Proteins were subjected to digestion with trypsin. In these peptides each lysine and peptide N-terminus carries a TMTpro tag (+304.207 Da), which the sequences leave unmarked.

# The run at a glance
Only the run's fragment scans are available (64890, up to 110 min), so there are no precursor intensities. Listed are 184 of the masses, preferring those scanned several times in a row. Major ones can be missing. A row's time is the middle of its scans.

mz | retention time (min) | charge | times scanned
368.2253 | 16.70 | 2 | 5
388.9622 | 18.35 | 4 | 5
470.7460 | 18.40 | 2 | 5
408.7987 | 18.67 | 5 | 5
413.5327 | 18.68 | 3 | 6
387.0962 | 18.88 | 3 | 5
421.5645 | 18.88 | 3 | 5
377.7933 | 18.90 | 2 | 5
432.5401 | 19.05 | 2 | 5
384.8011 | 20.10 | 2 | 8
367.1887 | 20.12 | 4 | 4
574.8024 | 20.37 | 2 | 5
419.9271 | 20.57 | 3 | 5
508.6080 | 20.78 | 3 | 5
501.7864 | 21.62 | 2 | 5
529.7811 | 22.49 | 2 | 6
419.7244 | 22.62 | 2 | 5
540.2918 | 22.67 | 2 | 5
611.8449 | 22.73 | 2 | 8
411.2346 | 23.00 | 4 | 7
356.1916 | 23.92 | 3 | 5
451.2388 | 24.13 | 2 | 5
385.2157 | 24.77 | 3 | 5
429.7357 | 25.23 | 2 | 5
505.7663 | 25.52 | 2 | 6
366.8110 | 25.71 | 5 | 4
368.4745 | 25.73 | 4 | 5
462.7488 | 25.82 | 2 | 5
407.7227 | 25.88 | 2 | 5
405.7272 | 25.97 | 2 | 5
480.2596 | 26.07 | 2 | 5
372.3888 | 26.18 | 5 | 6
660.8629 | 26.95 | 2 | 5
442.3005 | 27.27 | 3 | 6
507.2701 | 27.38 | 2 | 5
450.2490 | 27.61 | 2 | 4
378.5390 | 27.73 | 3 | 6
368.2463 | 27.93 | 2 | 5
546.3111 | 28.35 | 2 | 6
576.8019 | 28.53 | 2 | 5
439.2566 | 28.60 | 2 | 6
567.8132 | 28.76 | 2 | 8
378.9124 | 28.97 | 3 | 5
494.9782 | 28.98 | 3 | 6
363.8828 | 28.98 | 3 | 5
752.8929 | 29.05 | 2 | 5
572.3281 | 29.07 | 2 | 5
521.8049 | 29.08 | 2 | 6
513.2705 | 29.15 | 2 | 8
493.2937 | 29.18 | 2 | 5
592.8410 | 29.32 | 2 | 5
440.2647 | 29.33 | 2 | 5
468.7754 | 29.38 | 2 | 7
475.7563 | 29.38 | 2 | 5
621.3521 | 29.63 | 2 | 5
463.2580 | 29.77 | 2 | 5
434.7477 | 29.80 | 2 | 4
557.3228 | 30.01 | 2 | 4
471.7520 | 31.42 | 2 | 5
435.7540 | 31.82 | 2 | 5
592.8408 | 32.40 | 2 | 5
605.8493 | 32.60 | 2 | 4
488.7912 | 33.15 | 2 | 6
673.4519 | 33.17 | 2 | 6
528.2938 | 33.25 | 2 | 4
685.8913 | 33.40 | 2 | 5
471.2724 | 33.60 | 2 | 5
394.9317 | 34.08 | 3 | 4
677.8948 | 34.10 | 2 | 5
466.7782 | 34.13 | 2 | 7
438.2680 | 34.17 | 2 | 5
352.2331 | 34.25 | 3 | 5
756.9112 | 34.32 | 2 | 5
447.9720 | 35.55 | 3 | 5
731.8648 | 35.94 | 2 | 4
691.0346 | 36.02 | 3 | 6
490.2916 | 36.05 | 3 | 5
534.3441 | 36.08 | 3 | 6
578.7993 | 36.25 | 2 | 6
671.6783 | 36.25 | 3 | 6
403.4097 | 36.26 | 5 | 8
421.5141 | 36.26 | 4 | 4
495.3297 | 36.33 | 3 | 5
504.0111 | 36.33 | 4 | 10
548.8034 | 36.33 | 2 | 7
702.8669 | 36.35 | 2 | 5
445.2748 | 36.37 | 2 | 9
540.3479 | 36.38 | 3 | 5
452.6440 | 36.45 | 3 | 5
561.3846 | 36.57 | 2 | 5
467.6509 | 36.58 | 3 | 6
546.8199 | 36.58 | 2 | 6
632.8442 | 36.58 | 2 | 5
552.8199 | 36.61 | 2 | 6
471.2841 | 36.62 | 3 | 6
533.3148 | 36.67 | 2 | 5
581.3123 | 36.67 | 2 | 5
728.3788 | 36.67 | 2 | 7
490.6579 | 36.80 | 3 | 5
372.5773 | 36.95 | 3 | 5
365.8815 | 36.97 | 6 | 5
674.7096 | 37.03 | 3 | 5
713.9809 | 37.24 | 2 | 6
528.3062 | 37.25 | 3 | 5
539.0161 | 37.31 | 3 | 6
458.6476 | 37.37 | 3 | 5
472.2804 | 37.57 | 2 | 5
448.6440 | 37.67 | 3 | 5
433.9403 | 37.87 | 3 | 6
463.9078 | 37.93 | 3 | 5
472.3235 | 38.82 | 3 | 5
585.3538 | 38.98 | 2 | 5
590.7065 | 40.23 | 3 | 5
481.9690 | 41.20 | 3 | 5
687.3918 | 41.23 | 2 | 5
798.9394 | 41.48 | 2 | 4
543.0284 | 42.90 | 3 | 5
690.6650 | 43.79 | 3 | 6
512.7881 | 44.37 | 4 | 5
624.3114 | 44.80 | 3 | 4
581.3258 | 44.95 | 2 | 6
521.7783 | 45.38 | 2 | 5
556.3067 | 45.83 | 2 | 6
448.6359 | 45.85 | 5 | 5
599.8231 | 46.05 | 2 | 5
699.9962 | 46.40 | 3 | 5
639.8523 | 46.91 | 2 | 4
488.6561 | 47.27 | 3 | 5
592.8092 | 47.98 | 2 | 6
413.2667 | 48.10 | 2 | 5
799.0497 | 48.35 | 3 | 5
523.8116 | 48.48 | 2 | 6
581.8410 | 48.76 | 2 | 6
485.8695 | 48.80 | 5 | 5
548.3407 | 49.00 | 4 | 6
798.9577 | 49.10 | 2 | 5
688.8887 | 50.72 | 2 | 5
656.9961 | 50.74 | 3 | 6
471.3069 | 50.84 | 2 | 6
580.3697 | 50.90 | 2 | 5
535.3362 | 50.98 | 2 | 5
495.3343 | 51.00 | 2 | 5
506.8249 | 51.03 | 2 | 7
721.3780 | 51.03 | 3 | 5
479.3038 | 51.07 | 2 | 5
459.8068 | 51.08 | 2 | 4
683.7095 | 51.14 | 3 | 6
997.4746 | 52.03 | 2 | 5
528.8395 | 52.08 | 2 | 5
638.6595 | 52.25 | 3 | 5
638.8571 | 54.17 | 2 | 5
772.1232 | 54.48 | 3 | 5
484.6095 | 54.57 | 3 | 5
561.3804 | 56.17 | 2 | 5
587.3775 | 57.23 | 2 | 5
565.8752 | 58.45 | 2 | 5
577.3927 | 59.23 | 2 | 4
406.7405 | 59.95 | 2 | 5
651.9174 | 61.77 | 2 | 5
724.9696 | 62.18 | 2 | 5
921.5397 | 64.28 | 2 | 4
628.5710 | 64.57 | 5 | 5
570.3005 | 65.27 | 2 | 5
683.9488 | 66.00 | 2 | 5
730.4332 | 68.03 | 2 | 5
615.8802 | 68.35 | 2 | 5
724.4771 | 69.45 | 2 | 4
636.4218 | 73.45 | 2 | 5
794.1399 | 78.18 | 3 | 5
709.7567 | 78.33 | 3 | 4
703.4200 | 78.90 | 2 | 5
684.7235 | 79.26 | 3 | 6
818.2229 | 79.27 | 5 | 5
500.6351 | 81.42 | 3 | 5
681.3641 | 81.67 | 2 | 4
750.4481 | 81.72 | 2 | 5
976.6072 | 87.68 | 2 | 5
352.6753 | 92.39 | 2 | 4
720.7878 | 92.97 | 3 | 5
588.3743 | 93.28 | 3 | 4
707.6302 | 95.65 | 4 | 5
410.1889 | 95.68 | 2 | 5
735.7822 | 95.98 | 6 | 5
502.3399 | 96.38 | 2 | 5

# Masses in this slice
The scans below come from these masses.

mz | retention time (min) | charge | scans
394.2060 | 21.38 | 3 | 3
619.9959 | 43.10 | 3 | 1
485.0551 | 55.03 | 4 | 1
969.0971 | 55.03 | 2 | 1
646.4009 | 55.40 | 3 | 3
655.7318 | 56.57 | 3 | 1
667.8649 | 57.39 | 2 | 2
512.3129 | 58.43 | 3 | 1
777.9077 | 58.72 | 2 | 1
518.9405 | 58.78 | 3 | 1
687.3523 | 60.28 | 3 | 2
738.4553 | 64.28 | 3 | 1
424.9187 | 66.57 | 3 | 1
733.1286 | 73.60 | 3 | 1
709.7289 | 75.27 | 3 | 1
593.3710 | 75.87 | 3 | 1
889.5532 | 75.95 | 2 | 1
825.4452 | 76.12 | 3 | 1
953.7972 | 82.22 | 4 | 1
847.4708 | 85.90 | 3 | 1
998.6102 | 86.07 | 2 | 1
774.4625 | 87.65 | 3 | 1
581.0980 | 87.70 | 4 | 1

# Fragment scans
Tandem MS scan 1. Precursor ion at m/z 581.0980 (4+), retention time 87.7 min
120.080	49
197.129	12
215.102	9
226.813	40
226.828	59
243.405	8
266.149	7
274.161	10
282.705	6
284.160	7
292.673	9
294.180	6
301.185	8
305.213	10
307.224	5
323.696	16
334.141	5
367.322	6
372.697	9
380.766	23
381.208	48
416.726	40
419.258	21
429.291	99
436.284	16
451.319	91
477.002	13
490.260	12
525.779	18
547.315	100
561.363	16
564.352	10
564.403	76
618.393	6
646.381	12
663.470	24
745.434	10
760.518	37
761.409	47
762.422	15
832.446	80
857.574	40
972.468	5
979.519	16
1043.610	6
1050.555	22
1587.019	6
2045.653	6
Marked peaks: 451.319 y1 | 564.403 y2 | 282.705 y2^2+ | 663.470 y3 | 760.518 y4 | 380.766 y4^2+ | 857.574 y5 | 429.291 y5^2+ | 419.258 b1 | 547.315 b2 | 646.381 b3 | 761.409 b4 | 832.446 b5 | 979.519 b6 | 1050.555 b7 | 618.393 a3 | 197.129 int(PV) | 215.102 int(VD) | 294.180 int(PPV) | 334.141 int(DAF) | 120.080 immonium F | 305.213 whole tag
Matches: {"NQVDAFALTSLPPVIK": "confident, 99%"}

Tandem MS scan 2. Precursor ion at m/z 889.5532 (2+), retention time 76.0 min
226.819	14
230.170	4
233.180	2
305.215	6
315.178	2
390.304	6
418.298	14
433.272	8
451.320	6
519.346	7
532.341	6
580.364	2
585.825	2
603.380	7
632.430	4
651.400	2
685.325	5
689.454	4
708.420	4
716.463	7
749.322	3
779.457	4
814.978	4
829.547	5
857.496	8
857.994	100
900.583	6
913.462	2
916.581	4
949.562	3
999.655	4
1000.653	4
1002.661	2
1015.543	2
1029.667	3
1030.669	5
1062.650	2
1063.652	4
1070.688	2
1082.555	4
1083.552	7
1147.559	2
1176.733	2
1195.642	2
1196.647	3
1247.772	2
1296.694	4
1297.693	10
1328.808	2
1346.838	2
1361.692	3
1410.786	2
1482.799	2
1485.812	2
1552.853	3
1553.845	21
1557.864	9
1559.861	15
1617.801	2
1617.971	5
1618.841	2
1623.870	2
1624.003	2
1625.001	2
Marked peaks: 451.320 y1 | 580.364 y2 | 651.400 y3 | 708.420 y4 | 779.457 y5 | 949.562 y7 | 1062.650 y8 | 433.272 b1 | 532.341 b2 | 603.380 b3 | 716.463 b4 | 829.547 b5 | 900.583 b6 | 999.655 b7 | 1070.688 b8 | 1328.808 y11-17 | 305.215 whole tag | 1000.653 b7 iso1
Matches: {"QVAILAVAGAEK": "confident, 99%"}
Likely also present: ITIGLNLPSGEM[Oxidation]GR, charge 2, m/z 889.49; its peaks: 519.346 b2 | 632.430 b3 | 689.454 b4 | 749.322 y7 | 916.581 b6 | 1029.667 b7

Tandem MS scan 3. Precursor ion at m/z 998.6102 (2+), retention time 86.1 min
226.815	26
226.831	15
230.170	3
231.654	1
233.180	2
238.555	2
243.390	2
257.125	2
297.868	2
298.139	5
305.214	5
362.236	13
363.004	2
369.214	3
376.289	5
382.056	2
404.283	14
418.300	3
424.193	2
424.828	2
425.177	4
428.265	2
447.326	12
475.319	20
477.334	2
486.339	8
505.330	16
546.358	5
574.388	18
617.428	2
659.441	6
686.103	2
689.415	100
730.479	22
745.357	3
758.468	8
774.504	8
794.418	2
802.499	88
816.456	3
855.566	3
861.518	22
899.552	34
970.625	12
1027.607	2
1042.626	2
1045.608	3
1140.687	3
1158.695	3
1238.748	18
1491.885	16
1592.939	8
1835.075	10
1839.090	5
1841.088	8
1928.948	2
Marked peaks: 486.339 y4 | 816.456 y8 | 1042.626 y10 | 1238.748 y12 | 1491.885 y15 | 1592.939 y16 | 404.283 b1 | 505.330 b2 | 758.468 b5 | 376.289 a1 | 477.334 a2 | 574.388 a3 | 730.479 a5 | 305.214 whole tag
Matches: {"VTPGVPVLIGGTDVVLR": "fairly confident, 90%"}

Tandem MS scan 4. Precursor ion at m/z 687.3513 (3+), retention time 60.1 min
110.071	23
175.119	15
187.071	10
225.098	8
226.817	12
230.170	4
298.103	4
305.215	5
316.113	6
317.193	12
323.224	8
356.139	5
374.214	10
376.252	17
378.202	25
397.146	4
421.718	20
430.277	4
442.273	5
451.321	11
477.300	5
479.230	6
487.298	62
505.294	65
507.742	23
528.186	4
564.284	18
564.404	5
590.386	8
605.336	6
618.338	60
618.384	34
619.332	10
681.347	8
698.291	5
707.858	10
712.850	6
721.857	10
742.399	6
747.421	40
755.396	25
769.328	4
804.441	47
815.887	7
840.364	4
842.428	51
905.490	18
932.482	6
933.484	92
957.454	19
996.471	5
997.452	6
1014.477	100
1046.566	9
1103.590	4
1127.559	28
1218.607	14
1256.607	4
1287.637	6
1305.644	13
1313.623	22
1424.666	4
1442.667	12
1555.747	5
Marked peaks: 175.119 y1 | 317.193 y3 | 430.277 y4 | 487.298 y5 | 618.338 y6 | 755.396 y7 | 378.202 y7^2+ | 842.428 y8 | 421.718 y8^2+ | 957.454 y9 | 479.230 y9^2+ | 1014.477 y10 | 507.742 y10^2+ | 1127.559 y11 | 564.284 y11^2+ | 1256.607 y12 | 1313.623 y13 | 1442.667 y14 | 1555.747 y15 | 376.252 b1 | 505.294 b2 | 747.421 b4 | 804.441 b5 | 933.484 b6 | 1046.566 b7 | 1103.590 b8 | 1218.607 b9 | 1305.644 b10 | 721.857 b11^2+ | 815.887 b13^2+ | 996.471 y10-18 | 997.452 y10-17 | 1424.666 y14-18 | 1287.637 b10-18 | 712.850 b11-18^2+ | 477.300 a2 | 590.386 a3 | 905.490 a6 | 681.347 p-18^3+ | 187.071 int(EG) | 225.098 int(SH) | 298.103 int(EGE-18) | 316.113 int(EGE) | 356.139 int(SHM) | 397.146 int(GDSH) | 110.071 immonium H | 305.215 whole tag
Matches: {"AEIEGEIGDSHMGLAAR": "confident, 99%"}

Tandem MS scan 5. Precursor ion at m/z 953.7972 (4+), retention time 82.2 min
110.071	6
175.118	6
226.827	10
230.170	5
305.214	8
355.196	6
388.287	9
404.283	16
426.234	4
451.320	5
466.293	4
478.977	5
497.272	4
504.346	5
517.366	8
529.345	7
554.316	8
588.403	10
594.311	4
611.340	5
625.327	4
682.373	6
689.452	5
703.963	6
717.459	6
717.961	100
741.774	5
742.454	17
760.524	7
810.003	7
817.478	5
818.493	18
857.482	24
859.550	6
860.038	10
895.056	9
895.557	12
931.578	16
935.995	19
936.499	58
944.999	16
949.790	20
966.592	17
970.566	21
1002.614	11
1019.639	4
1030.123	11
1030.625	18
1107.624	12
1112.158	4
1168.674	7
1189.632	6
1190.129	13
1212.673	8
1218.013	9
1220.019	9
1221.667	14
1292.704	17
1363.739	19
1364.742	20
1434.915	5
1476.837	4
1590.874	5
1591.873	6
Marked peaks: 175.118 y1 | 529.345 y4 | 742.454 y6 | 857.482 y7 | 970.566 y8 | 1107.624 y9 | 554.316 y9^2+ | 1221.667 y10 | 611.340 y10^2+ | 1292.704 y11 | 1363.739 y12 | 682.373 y12^2+ | 1476.837 y13 | 1590.874 y14 | 1189.632 y22^2+ | 404.283 b1 | 517.366 b2 | 588.403 b3 | 689.452 b4 | 818.493 b5 | 931.578 b6 | 1002.614 b7 | 1434.915 b8 | 717.961 b8^2+ | 810.003 b10^2+ | 895.056 b12^2+ | 1030.123 b15^2+ | 1168.674 b17^2+ | 355.196 int(PSVA) | 426.234 int(PSVAA) | 497.272 int(PSVAAA) | 504.346 int(AK) | 110.071 immonium H | 305.214 whole tag | 895.557 b12^2+ iso1 | 1030.625 b15^2+ iso1 | 1190.129 y22^2+ iso1 | 1364.742 y12 iso1 | 1591.873 y14 iso1
Matches: {"VLATEIAKPSVAAAQYNIAANHIDNVQIIR": "confident, 99%"}

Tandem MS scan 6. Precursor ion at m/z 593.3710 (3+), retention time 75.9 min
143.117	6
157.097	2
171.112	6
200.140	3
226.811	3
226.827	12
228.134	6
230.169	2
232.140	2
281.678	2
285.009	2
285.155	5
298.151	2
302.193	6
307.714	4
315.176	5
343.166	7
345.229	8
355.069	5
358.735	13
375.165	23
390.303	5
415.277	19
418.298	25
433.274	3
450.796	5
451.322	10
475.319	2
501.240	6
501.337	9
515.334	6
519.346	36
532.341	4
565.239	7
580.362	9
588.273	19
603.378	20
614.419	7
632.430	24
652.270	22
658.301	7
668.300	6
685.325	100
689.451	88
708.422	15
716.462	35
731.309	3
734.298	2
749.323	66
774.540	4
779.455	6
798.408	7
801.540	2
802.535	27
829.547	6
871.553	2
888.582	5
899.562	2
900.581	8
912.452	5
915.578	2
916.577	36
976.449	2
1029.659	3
Same neutral mass as scan 2, at another charge and at about the same time. Shared peaks include scan 2's b3, b4, b5, b6, y1, y2, y4 and y5.
Marked peaks: 451.322 y1 | 580.362 y2 | 708.422 y4 | 779.455 y5 | 433.274 b1 | 532.341 b2 | 603.378 b3 | 716.462 b4 | 829.547 b5 | 900.581 b6 | 281.678 y2-18^2+
Matches: {"QVAILAVAGAEK": "fairly confident, 90%"}
Likely also present: ITIGLNLPSGEM[Oxidation]GR, charge 3, m/z 593.33; its peaks: 232.140 y2 | 519.346 b2 | 565.239 y5 | 632.430 b3 | 652.270 y6 | 689.451 b4 | 749.323 y7 | 802.535 b5 | 916.577 b6 | 976.449 y9 | 1029.659 b7

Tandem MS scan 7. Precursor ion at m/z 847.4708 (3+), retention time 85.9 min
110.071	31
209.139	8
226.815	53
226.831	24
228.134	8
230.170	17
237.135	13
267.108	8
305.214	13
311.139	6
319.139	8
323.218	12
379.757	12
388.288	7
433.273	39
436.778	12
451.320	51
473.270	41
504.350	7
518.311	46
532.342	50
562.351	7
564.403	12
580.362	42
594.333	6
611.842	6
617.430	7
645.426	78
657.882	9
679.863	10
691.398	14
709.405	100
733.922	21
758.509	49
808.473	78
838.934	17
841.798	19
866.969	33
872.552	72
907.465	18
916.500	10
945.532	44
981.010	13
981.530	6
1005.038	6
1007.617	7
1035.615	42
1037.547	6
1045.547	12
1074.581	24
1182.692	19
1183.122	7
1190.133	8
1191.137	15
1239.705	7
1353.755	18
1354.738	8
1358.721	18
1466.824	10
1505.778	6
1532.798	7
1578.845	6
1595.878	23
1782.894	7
Marked peaks: 451.320 y1 | 580.362 y2 | 709.405 y3 | 808.473 y4 | 945.532 y5 | 473.270 y5^2+ | 1074.581 y6 | 594.333 y7^2+ | 1358.721 y9 | 679.863 y9^2+ | 1505.778 y10 | 1782.894 y12 | 1005.038 y14^2+ | 433.273 b1 | 532.342 b2 | 645.426 b3 | 758.509 b4 | 872.552 b5 | 1035.615 b6 | 1182.692 b7 | 1239.705 b8 | 1353.755 b9 | 1466.824 b10 | 1595.878 b11 | 866.969 b12^2+ | 916.500 b13^2+ | 1045.547 b15^2+ | 562.351 y2-18 | 691.398 y3-18 | 1578.845 b11-17 | 504.350 a2 | 617.430 a3 | 1007.617 a6 | 841.798 p-17^3+ | 209.139 int(HV-28) | 228.134 int(LN) | 237.135 int(HV) | 267.108 int(EH) | 311.139 int(YF) | 319.139 int(FGN) | 110.071 immonium H | 305.214 whole tag
Matches: {"QVLLNYFGNLEHVEEK": "confident, 99%"}

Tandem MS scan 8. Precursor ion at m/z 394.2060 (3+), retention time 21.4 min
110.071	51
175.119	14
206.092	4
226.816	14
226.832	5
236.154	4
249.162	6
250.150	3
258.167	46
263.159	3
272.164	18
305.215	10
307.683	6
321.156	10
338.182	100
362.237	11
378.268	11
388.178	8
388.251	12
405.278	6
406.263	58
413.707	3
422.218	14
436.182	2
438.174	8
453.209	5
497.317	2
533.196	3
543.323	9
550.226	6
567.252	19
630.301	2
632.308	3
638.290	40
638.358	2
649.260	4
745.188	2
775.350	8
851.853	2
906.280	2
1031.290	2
Marked peaks: 175.119 y1 | 338.182 y2 | 453.209 y3 | 567.252 y4 | 638.290 y5 | 775.350 y6 | 388.178 y6^2+ | 406.263 b1 | 543.323 b2 | 272.164 b2^2+ | 307.683 b3^2+ | 422.218 b5^2+ | 321.156 y2-17 | 436.182 y3-17 | 550.226 y4-17 | 263.159 b2-18^2+ | 413.707 b5-17^2+ | 378.268 a1 | 438.174 int(HAND) | 110.071 immonium H | 305.215 whole tag
Matches: {"THANDYR": "confident, 99%"}

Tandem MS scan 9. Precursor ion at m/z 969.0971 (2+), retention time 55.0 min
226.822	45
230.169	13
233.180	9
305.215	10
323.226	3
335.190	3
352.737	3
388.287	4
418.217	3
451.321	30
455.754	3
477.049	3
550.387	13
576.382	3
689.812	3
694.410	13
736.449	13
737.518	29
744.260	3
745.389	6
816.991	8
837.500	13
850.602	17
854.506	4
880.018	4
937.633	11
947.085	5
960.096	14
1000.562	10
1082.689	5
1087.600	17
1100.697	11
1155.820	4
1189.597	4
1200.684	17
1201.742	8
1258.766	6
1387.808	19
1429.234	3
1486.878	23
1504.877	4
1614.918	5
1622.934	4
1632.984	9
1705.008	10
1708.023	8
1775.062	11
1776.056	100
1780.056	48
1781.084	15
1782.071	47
Marked peaks: 451.321 y1 | 550.387 y2 | 736.449 y4 | 837.500 y5 | 1000.562 y6 | 1087.600 y7 | 1200.684 y8 | 737.518 b1 | 850.602 b2 | 937.633 b3 | 1100.697 b4 | 1201.742 b5 | 1258.766 b6 | 1387.808 b7 | 694.410 b7^2+ | 1486.878 b8 | 1082.689 b4-18 | 960.096 p-18^2+ | 305.215 whole tag
Matches: {"KLSYTGEVK": "confident, 99%"}

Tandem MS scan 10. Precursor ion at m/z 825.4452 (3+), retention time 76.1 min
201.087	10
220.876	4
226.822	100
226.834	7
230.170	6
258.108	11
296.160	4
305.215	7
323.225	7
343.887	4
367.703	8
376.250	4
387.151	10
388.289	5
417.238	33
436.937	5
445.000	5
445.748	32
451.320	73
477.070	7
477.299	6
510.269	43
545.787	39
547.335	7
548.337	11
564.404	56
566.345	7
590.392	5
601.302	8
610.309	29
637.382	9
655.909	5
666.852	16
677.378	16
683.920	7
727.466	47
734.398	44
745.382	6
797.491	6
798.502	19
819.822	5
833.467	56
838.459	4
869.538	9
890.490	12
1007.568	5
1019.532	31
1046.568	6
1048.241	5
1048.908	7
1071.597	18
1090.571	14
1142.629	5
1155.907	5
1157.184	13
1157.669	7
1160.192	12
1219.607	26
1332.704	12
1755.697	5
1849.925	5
Marked peaks: 451.320 y1 | 564.404 y2 | 727.466 y3 | 798.502 y4 | 869.538 y5 | 1071.597 y7 | 1142.629 y8 | 477.299 b2 | 548.337 b3 | 677.378 b4 | 734.398 b5 | 833.467 b6 | 890.490 b7 | 1019.532 b8 | 1090.571 b9 | 1219.607 b10 | 1332.704 b11 | 201.087 int(AE) | 258.108 int(AEG) | 387.151 int(GEAE) | 305.215 whole tag
Matches: {"TAAEGVGEAELASDAAYLK": "confident, 99%"}

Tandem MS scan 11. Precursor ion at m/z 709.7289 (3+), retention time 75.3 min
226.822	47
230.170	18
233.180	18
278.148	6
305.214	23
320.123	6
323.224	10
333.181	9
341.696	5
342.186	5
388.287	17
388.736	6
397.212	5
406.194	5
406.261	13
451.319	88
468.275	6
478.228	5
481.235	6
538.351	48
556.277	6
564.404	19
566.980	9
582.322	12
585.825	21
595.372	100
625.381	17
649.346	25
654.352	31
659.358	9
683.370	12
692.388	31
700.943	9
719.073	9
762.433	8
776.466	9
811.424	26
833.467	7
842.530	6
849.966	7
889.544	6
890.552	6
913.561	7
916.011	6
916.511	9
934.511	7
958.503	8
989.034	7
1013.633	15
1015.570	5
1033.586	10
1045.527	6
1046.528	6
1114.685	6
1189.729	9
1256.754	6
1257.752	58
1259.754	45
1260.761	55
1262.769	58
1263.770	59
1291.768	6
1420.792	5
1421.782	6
Marked peaks: 451.319 y1 | 564.404 y2 | 468.275 b1 | 582.322 b2 | 683.370 b3 | 811.424 b4 | 958.503 b5 | 1045.527 b6 | 305.214 whole tag | 1046.528 b6 iso1
Matches: {"YNTQFSLNYQLK": "confident, 99%"}

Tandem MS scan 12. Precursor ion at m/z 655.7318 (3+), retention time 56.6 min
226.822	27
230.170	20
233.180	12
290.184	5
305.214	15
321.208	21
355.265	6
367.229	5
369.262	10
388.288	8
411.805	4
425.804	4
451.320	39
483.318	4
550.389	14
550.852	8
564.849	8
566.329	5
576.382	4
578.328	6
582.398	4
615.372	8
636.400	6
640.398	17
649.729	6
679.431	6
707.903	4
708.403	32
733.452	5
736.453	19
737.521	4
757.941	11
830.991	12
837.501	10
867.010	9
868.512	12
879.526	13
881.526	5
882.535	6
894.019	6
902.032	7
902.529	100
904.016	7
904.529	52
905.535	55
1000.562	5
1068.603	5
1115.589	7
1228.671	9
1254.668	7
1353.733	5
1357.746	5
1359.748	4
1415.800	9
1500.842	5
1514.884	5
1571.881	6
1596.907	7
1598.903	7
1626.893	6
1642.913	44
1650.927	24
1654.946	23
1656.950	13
Compared with scan 9, the neutral mass is about 27.99 Da heavier. Shared peaks include that scan's b1, y1, y2, y4, y5 and y6. Moved by the same mass, divided by the ion's charge: scan 9's b7 to 1415.800, b7^2+ to 708.403, b8 to 1514.884, y7 to 1115.589, y8 to 1228.671.
Marked peaks: 451.320 y1 | 550.389 y2 | 679.431 y3 | 736.453 y4 | 837.501 y5 | 1000.562 y6 | 1115.589 y7 | 1228.671 y8 | 737.521 b1 | 369.262 b1^2+ | 425.804 b2^2+ | 483.318 b3^2+ | 564.849 b4^2+ | 615.372 b5^2+ | 1415.800 b7 | 708.403 b7^2+ | 1514.884 b8 | 757.941 b8^2+ | 649.729 p-18^3+ | 305.214 whole tag
Matches: {"KLS[Formyl]YTGEVK": "fairly confident, 90%"}

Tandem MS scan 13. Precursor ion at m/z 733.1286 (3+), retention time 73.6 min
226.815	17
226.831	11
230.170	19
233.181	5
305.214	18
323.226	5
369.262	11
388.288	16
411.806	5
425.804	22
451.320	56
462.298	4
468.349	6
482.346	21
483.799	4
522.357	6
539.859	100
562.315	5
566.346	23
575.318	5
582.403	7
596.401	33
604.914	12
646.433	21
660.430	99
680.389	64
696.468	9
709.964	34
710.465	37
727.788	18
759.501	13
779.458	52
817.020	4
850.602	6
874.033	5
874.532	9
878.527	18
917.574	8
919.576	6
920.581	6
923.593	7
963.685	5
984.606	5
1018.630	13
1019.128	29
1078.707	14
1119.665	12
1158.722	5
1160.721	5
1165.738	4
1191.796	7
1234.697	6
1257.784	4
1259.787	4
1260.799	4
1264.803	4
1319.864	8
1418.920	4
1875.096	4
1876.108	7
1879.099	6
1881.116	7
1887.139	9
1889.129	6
Marked peaks: 451.320 y1 | 566.346 y2 | 680.389 y3 | 779.458 y4 | 878.527 y5 | 1119.665 y7 | 1234.697 y8 | 369.262 b1^2+ | 850.602 b2 | 425.804 b2^2+ | 963.685 b3 | 482.346 b3^2+ | 1078.707 b4 | 539.859 b4^2+ | 1191.796 b5 | 596.401 b5^2+ | 1319.864 b6 | 660.430 b6^2+ | 1418.920 b7 | 709.964 b7^2+ | 759.501 b8^2+ | 874.033 b10^2+ | 305.214 whole tag | 710.465 b7^2+ iso1 | 874.532 b10^2+ iso1
Matches: {"KLIDLQVVNDK": "confident, 99%"}

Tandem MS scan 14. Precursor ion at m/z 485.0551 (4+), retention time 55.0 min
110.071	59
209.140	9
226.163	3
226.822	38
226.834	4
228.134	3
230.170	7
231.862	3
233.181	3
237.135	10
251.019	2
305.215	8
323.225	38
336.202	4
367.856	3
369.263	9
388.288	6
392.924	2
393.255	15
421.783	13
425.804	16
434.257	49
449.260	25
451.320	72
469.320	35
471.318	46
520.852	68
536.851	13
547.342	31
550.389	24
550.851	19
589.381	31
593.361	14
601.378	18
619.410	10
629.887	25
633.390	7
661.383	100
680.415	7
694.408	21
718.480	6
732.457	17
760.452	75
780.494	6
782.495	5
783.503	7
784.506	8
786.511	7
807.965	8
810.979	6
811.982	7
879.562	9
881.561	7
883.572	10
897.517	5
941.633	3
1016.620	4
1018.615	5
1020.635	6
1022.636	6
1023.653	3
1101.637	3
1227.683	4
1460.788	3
The same neutral mass as scan 9, in a different charge state and at about the same time. Recurring here: that scan's b7^2+, y1 and y2.
Marked peaks: 451.320 y1 | 226.163 y1^2+ | 550.389 y2 | 369.263 b1^2+ | 425.804 b2^2+ | 469.320 b3^2+ | 550.851 b4^2+ | 601.378 b5^2+ | 629.887 b6^2+ | 694.408 b7^2+ | 305.215 whole tag
Matches: {"KLSYTGEVK": "fairly confident, 90%"}

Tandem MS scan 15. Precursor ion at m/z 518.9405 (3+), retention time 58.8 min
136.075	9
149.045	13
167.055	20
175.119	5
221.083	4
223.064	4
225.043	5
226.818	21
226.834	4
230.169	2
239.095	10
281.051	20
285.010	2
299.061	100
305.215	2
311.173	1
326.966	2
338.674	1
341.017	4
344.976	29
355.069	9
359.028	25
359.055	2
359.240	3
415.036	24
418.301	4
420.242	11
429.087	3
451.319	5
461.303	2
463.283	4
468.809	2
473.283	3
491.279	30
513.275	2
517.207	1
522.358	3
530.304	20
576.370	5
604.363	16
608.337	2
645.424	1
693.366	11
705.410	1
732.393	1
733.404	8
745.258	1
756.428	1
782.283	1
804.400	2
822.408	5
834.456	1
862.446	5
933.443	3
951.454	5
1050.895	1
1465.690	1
Marked peaks: 175.119 y1 | 359.240 y3 | 473.283 y4 | 530.304 y5 | 693.366 y6 | 822.408 y7 | 951.454 y8 | 420.242 b1 | 491.279 b2 | 604.363 b3 | 733.404 b4 | 862.446 b5 | 338.674 y6-17^2+ | 804.400 y7-18 | 933.443 y8-18 | 463.283 a2 | 576.370 a3 | 705.410 a4 | 834.456 a5 | 136.075 immonium Y | 305.215 whole tag
Matches: {"DAIEEYGNAIR": "confident, 99%"}

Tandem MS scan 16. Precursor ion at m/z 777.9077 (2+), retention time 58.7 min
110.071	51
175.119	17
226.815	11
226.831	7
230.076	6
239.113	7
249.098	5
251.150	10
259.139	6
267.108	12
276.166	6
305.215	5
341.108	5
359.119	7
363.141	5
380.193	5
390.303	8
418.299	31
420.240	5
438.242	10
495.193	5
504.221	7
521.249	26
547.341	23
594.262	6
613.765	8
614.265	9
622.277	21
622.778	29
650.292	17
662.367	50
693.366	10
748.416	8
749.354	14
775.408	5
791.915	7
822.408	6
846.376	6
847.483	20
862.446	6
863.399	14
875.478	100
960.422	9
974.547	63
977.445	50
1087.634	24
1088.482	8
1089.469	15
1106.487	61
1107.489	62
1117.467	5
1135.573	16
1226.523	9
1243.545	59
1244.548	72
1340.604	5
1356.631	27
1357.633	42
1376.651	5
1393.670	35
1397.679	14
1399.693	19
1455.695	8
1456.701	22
The same neutral mass as scan 15, at another charge and at about the same time. Recurring here: scan 15's b1, b5, y1, y6 and y7.
Marked peaks: 175.119 y1 | 693.366 y6 | 822.408 y7 | 1135.573 y10 | 420.240 b1 | 862.446 b5 | 305.215 whole tag
Matches: {"DAIEEYGNAIR": "fairly confident, 90%"}
Likely also present: IEDNVVIHENNVENMTR, charge 3, m/z 777.39; its peaks: 276.166 y2 | 521.249 y4 | 547.341 b2 | 650.292 y5 | 662.367 b3 | 749.354 y6 | 863.399 y7 | 875.478 b5 | 974.547 b6 | 977.445 y8 | 1087.634 b7 | 1106.487 y9 | 1243.545 y10 | 1356.631 y11 | 1455.695 y12

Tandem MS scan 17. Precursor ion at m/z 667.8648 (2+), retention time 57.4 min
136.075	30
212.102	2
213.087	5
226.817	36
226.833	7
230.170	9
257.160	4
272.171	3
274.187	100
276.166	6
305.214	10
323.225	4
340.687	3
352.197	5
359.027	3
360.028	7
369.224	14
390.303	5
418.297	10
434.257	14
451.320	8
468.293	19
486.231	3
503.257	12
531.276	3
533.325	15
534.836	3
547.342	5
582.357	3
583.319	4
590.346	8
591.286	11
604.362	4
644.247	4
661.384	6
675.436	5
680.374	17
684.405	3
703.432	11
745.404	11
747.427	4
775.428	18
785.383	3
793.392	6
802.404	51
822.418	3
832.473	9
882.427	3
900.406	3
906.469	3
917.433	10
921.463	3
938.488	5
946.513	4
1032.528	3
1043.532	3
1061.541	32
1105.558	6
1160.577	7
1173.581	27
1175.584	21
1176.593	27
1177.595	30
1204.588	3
Marked peaks: 274.187 y2 | 503.257 y4 | 802.404 y7 | 917.433 y8 | 418.297 b1 | 533.325 b2 | 590.346 b3 | 703.432 b4 | 832.473 b5 | 946.513 b6 | 1061.541 b7 | 257.160 y2-17 | 486.231 y4-17 | 785.383 y7-17 | 900.406 y8-17 | 1043.532 b7-18 | 390.303 a1 | 675.436 a4 | 305.214 whole tag
Matches: {"IDGLENDVR": "confident, 99%"}

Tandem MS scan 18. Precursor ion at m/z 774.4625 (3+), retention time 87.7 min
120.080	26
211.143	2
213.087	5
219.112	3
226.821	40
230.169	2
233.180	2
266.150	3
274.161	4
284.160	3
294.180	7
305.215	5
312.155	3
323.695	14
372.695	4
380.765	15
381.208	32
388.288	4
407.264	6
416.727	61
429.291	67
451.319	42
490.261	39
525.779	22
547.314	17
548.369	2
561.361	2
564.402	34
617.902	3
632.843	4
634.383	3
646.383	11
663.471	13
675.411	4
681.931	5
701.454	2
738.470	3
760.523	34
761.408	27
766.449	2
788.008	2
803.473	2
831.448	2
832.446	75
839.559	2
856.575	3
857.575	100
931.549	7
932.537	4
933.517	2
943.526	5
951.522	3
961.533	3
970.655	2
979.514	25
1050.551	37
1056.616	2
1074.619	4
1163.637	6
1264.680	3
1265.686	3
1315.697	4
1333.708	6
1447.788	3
Same neutral mass as scan 1, in a different charge state and at about the same time. The peaks in common include scan 1's b7, y1, y2, y3, y4, y4^2+, y5 and y5^2+.
Marked peaks: 451.319 y1 | 564.402 y2 | 663.471 y3 | 760.523 y4 | 380.765 y4^2+ | 857.575 y5 | 429.291 y5^2+ | 970.655 y6 | 547.314 b2 | 646.383 b3 | 761.408 b4 | 832.446 b5 | 979.514 b6 | 1050.551 b7 | 1163.637 b8 | 1264.680 b9 | 1333.708 b10-18 | 951.522 a6 | 211.143 int(LP) | 219.112 int(AF) | 294.180 int(PPV) | 407.264 int(LPPV) | 120.080 immonium F | 305.215 whole tag | 1265.686 b9 iso1
Matches: {"NQVDAFALTSLPPVIK": "confident, 99%"}

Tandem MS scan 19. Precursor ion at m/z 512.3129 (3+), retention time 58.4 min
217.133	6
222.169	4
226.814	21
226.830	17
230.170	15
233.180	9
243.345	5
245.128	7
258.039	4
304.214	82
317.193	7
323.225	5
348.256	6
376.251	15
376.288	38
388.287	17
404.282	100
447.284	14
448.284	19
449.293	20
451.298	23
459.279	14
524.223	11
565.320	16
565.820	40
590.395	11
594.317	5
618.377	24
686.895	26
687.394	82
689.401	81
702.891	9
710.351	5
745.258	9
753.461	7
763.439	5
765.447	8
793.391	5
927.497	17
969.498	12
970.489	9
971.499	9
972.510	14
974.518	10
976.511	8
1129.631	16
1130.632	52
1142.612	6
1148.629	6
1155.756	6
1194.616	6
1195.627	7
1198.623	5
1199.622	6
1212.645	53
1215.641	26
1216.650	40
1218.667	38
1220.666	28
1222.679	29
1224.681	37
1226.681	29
Marked peaks: 304.214 y2^2+ | 459.279 y4^2+ | 376.251 b1 | 618.377 b3 | 765.447 b4 | 753.461 y3-17 | 348.256 a1
Matches: {"AIEFYKR": "fairly confident, 85%"}

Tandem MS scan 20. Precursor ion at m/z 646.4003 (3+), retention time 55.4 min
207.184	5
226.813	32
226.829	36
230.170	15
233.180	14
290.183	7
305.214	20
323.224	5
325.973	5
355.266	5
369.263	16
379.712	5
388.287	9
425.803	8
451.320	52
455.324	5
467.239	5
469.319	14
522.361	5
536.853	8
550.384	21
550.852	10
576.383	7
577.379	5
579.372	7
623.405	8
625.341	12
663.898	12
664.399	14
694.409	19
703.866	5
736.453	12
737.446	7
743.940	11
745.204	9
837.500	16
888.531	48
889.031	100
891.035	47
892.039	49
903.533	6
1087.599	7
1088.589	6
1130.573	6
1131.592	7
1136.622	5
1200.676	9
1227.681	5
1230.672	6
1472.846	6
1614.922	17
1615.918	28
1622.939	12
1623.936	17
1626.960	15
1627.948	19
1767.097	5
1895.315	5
The same neutral mass as scan 9, at another charge and at about the same time. The peaks in common include that scan's b7^2+, y1, y2, y4, y5, y7 and y8.
Marked peaks: 451.320 y1 | 550.384 y2 | 736.453 y4 | 837.500 y5 | 1087.599 y7 | 1200.676 y8 | 369.263 b1^2+ | 425.803 b2^2+ | 469.319 b3^2+ | 550.852 b4^2+ | 694.409 b7^2+ | 743.940 b8^2+ | 305.214 whole tag
Matches: {"KLSYTGEVK": "confident, 99%"}

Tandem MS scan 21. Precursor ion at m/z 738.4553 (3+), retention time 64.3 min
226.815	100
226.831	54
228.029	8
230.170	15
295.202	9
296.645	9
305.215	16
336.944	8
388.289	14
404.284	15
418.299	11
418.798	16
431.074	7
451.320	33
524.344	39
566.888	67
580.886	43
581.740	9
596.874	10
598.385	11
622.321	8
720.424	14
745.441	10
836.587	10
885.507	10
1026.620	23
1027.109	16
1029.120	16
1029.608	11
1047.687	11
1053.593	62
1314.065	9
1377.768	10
Marked peaks: 451.320 y1 | 598.385 y2 | 885.507 y5 | 1053.593 y7 | 1377.768 y10 | 404.284 b1 | 836.587 b2 | 418.798 b2^2+ | 1047.687 b4 | 524.344 b4^2+ | 580.886 b5^2+ | 305.215 whole tag
Matches: {"VKPNIPATGEFK": "confident, 99%"}

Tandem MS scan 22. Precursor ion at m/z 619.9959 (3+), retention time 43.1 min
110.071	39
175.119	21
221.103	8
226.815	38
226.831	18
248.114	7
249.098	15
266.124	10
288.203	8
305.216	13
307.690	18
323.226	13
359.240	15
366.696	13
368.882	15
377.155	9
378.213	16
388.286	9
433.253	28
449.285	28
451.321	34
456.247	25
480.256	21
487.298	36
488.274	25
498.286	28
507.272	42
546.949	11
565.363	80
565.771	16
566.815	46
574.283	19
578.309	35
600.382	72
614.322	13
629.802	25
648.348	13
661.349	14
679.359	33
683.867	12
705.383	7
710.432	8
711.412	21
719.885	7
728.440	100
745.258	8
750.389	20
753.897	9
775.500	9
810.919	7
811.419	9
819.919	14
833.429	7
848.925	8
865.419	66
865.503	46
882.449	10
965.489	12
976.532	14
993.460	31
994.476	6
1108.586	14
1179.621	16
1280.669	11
Marked peaks: 175.119 y1 | 288.203 y2 | 359.240 y3 | 487.298 y4 | 600.382 y5 | 728.440 y6 | 865.503 y7 | 433.253 y7^2+ | 1108.586 y9 | 1179.621 y10 | 1280.669 y11 | 507.272 b2 | 578.309 b3 | 679.359 b4 | 750.389 b5 | 865.419 b6 | 565.771 b8^2+ | 629.802 b9^2+ | 711.412 y6-17 | 976.532 y8-17 | 661.349 b4-18 | 833.429 b13-18^2+ | 614.322 p-17^3+ | 266.124 int(QH) | 110.071 immonium H | 305.216 whole tag
Matches: {"SDATADQHQLQALR": "confident, 99%"}

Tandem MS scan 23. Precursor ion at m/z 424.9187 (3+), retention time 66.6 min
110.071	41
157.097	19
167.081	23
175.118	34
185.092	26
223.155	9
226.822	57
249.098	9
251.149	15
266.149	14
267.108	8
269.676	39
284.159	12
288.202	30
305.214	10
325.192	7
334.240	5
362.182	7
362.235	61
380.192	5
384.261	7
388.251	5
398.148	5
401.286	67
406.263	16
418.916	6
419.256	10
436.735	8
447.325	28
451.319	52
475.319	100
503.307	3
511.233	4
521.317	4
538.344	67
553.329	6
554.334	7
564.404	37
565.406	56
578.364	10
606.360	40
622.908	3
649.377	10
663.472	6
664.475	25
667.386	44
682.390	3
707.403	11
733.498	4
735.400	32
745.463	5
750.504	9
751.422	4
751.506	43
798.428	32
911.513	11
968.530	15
Marked peaks: 175.118 y1 | 288.202 y2 | 401.286 y3 | 538.344 y4 | 269.676 y4^2+ | 667.386 y5 | 798.428 y6 | 911.513 y7 | 362.235 b1 | 475.319 b2 | 606.360 b3 | 735.400 b4 | 436.735 b5^2+ | 384.261 y3-17 | 521.317 y4-17 | 649.377 y5-18 | 325.192 y5-18^2+ | 334.240 a1 | 447.325 a2 | 578.364 a3 | 707.403 a4 | 418.916 p-18^3+ | 223.155 int(HL-28) | 249.098 int(EH-18) | 251.149 int(HL) | 267.108 int(EH) | 362.182 int(EHL-18) | 380.192 int(EHL) | 398.148 int(MEH) | 511.233 int(LMEH) | 110.071 immonium H | 305.214 whole tag
Matches: {"GLMEHLLR": "confident, 99%"}

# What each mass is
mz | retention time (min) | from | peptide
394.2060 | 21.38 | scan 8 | THANDYR
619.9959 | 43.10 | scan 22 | SDATADQHQLQALR
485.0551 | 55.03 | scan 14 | KLSYTGEVK
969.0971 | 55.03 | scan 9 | KLSYTGEVK
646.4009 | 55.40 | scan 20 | KLSYTGEVK
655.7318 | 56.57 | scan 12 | KLS[Formyl]YTGEVK
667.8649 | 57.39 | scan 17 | IDGLENDVR
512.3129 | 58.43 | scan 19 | AIEFYKR
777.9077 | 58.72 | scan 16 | DAIEEYGNAIR
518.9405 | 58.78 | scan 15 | DAIEEYGNAIR
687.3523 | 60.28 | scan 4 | AEIEGEIGDSHMGLAAR
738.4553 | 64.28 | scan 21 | VKPNIPATGEFK
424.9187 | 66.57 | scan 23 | GLMEHLLR
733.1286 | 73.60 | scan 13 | KLIDLQVVNDK
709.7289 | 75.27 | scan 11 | YNTQFSLNYQLK
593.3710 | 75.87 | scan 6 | QVAILAVAGAEK
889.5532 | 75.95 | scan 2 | QVAILAVAGAEK
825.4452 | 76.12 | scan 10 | TAAEGVGEAELASDAAYLK
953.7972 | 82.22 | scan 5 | VLATEIAKPSVAAAQYNIAANHIDNVQIIR
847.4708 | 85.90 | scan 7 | QVLLNYFGNLEHVEEK
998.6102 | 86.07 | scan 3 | VTPGVPVLIGGTDVVLR
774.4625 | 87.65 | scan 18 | NQVDAFALTSLPPVIK
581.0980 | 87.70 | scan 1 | NQVDAFALTSLPPVIK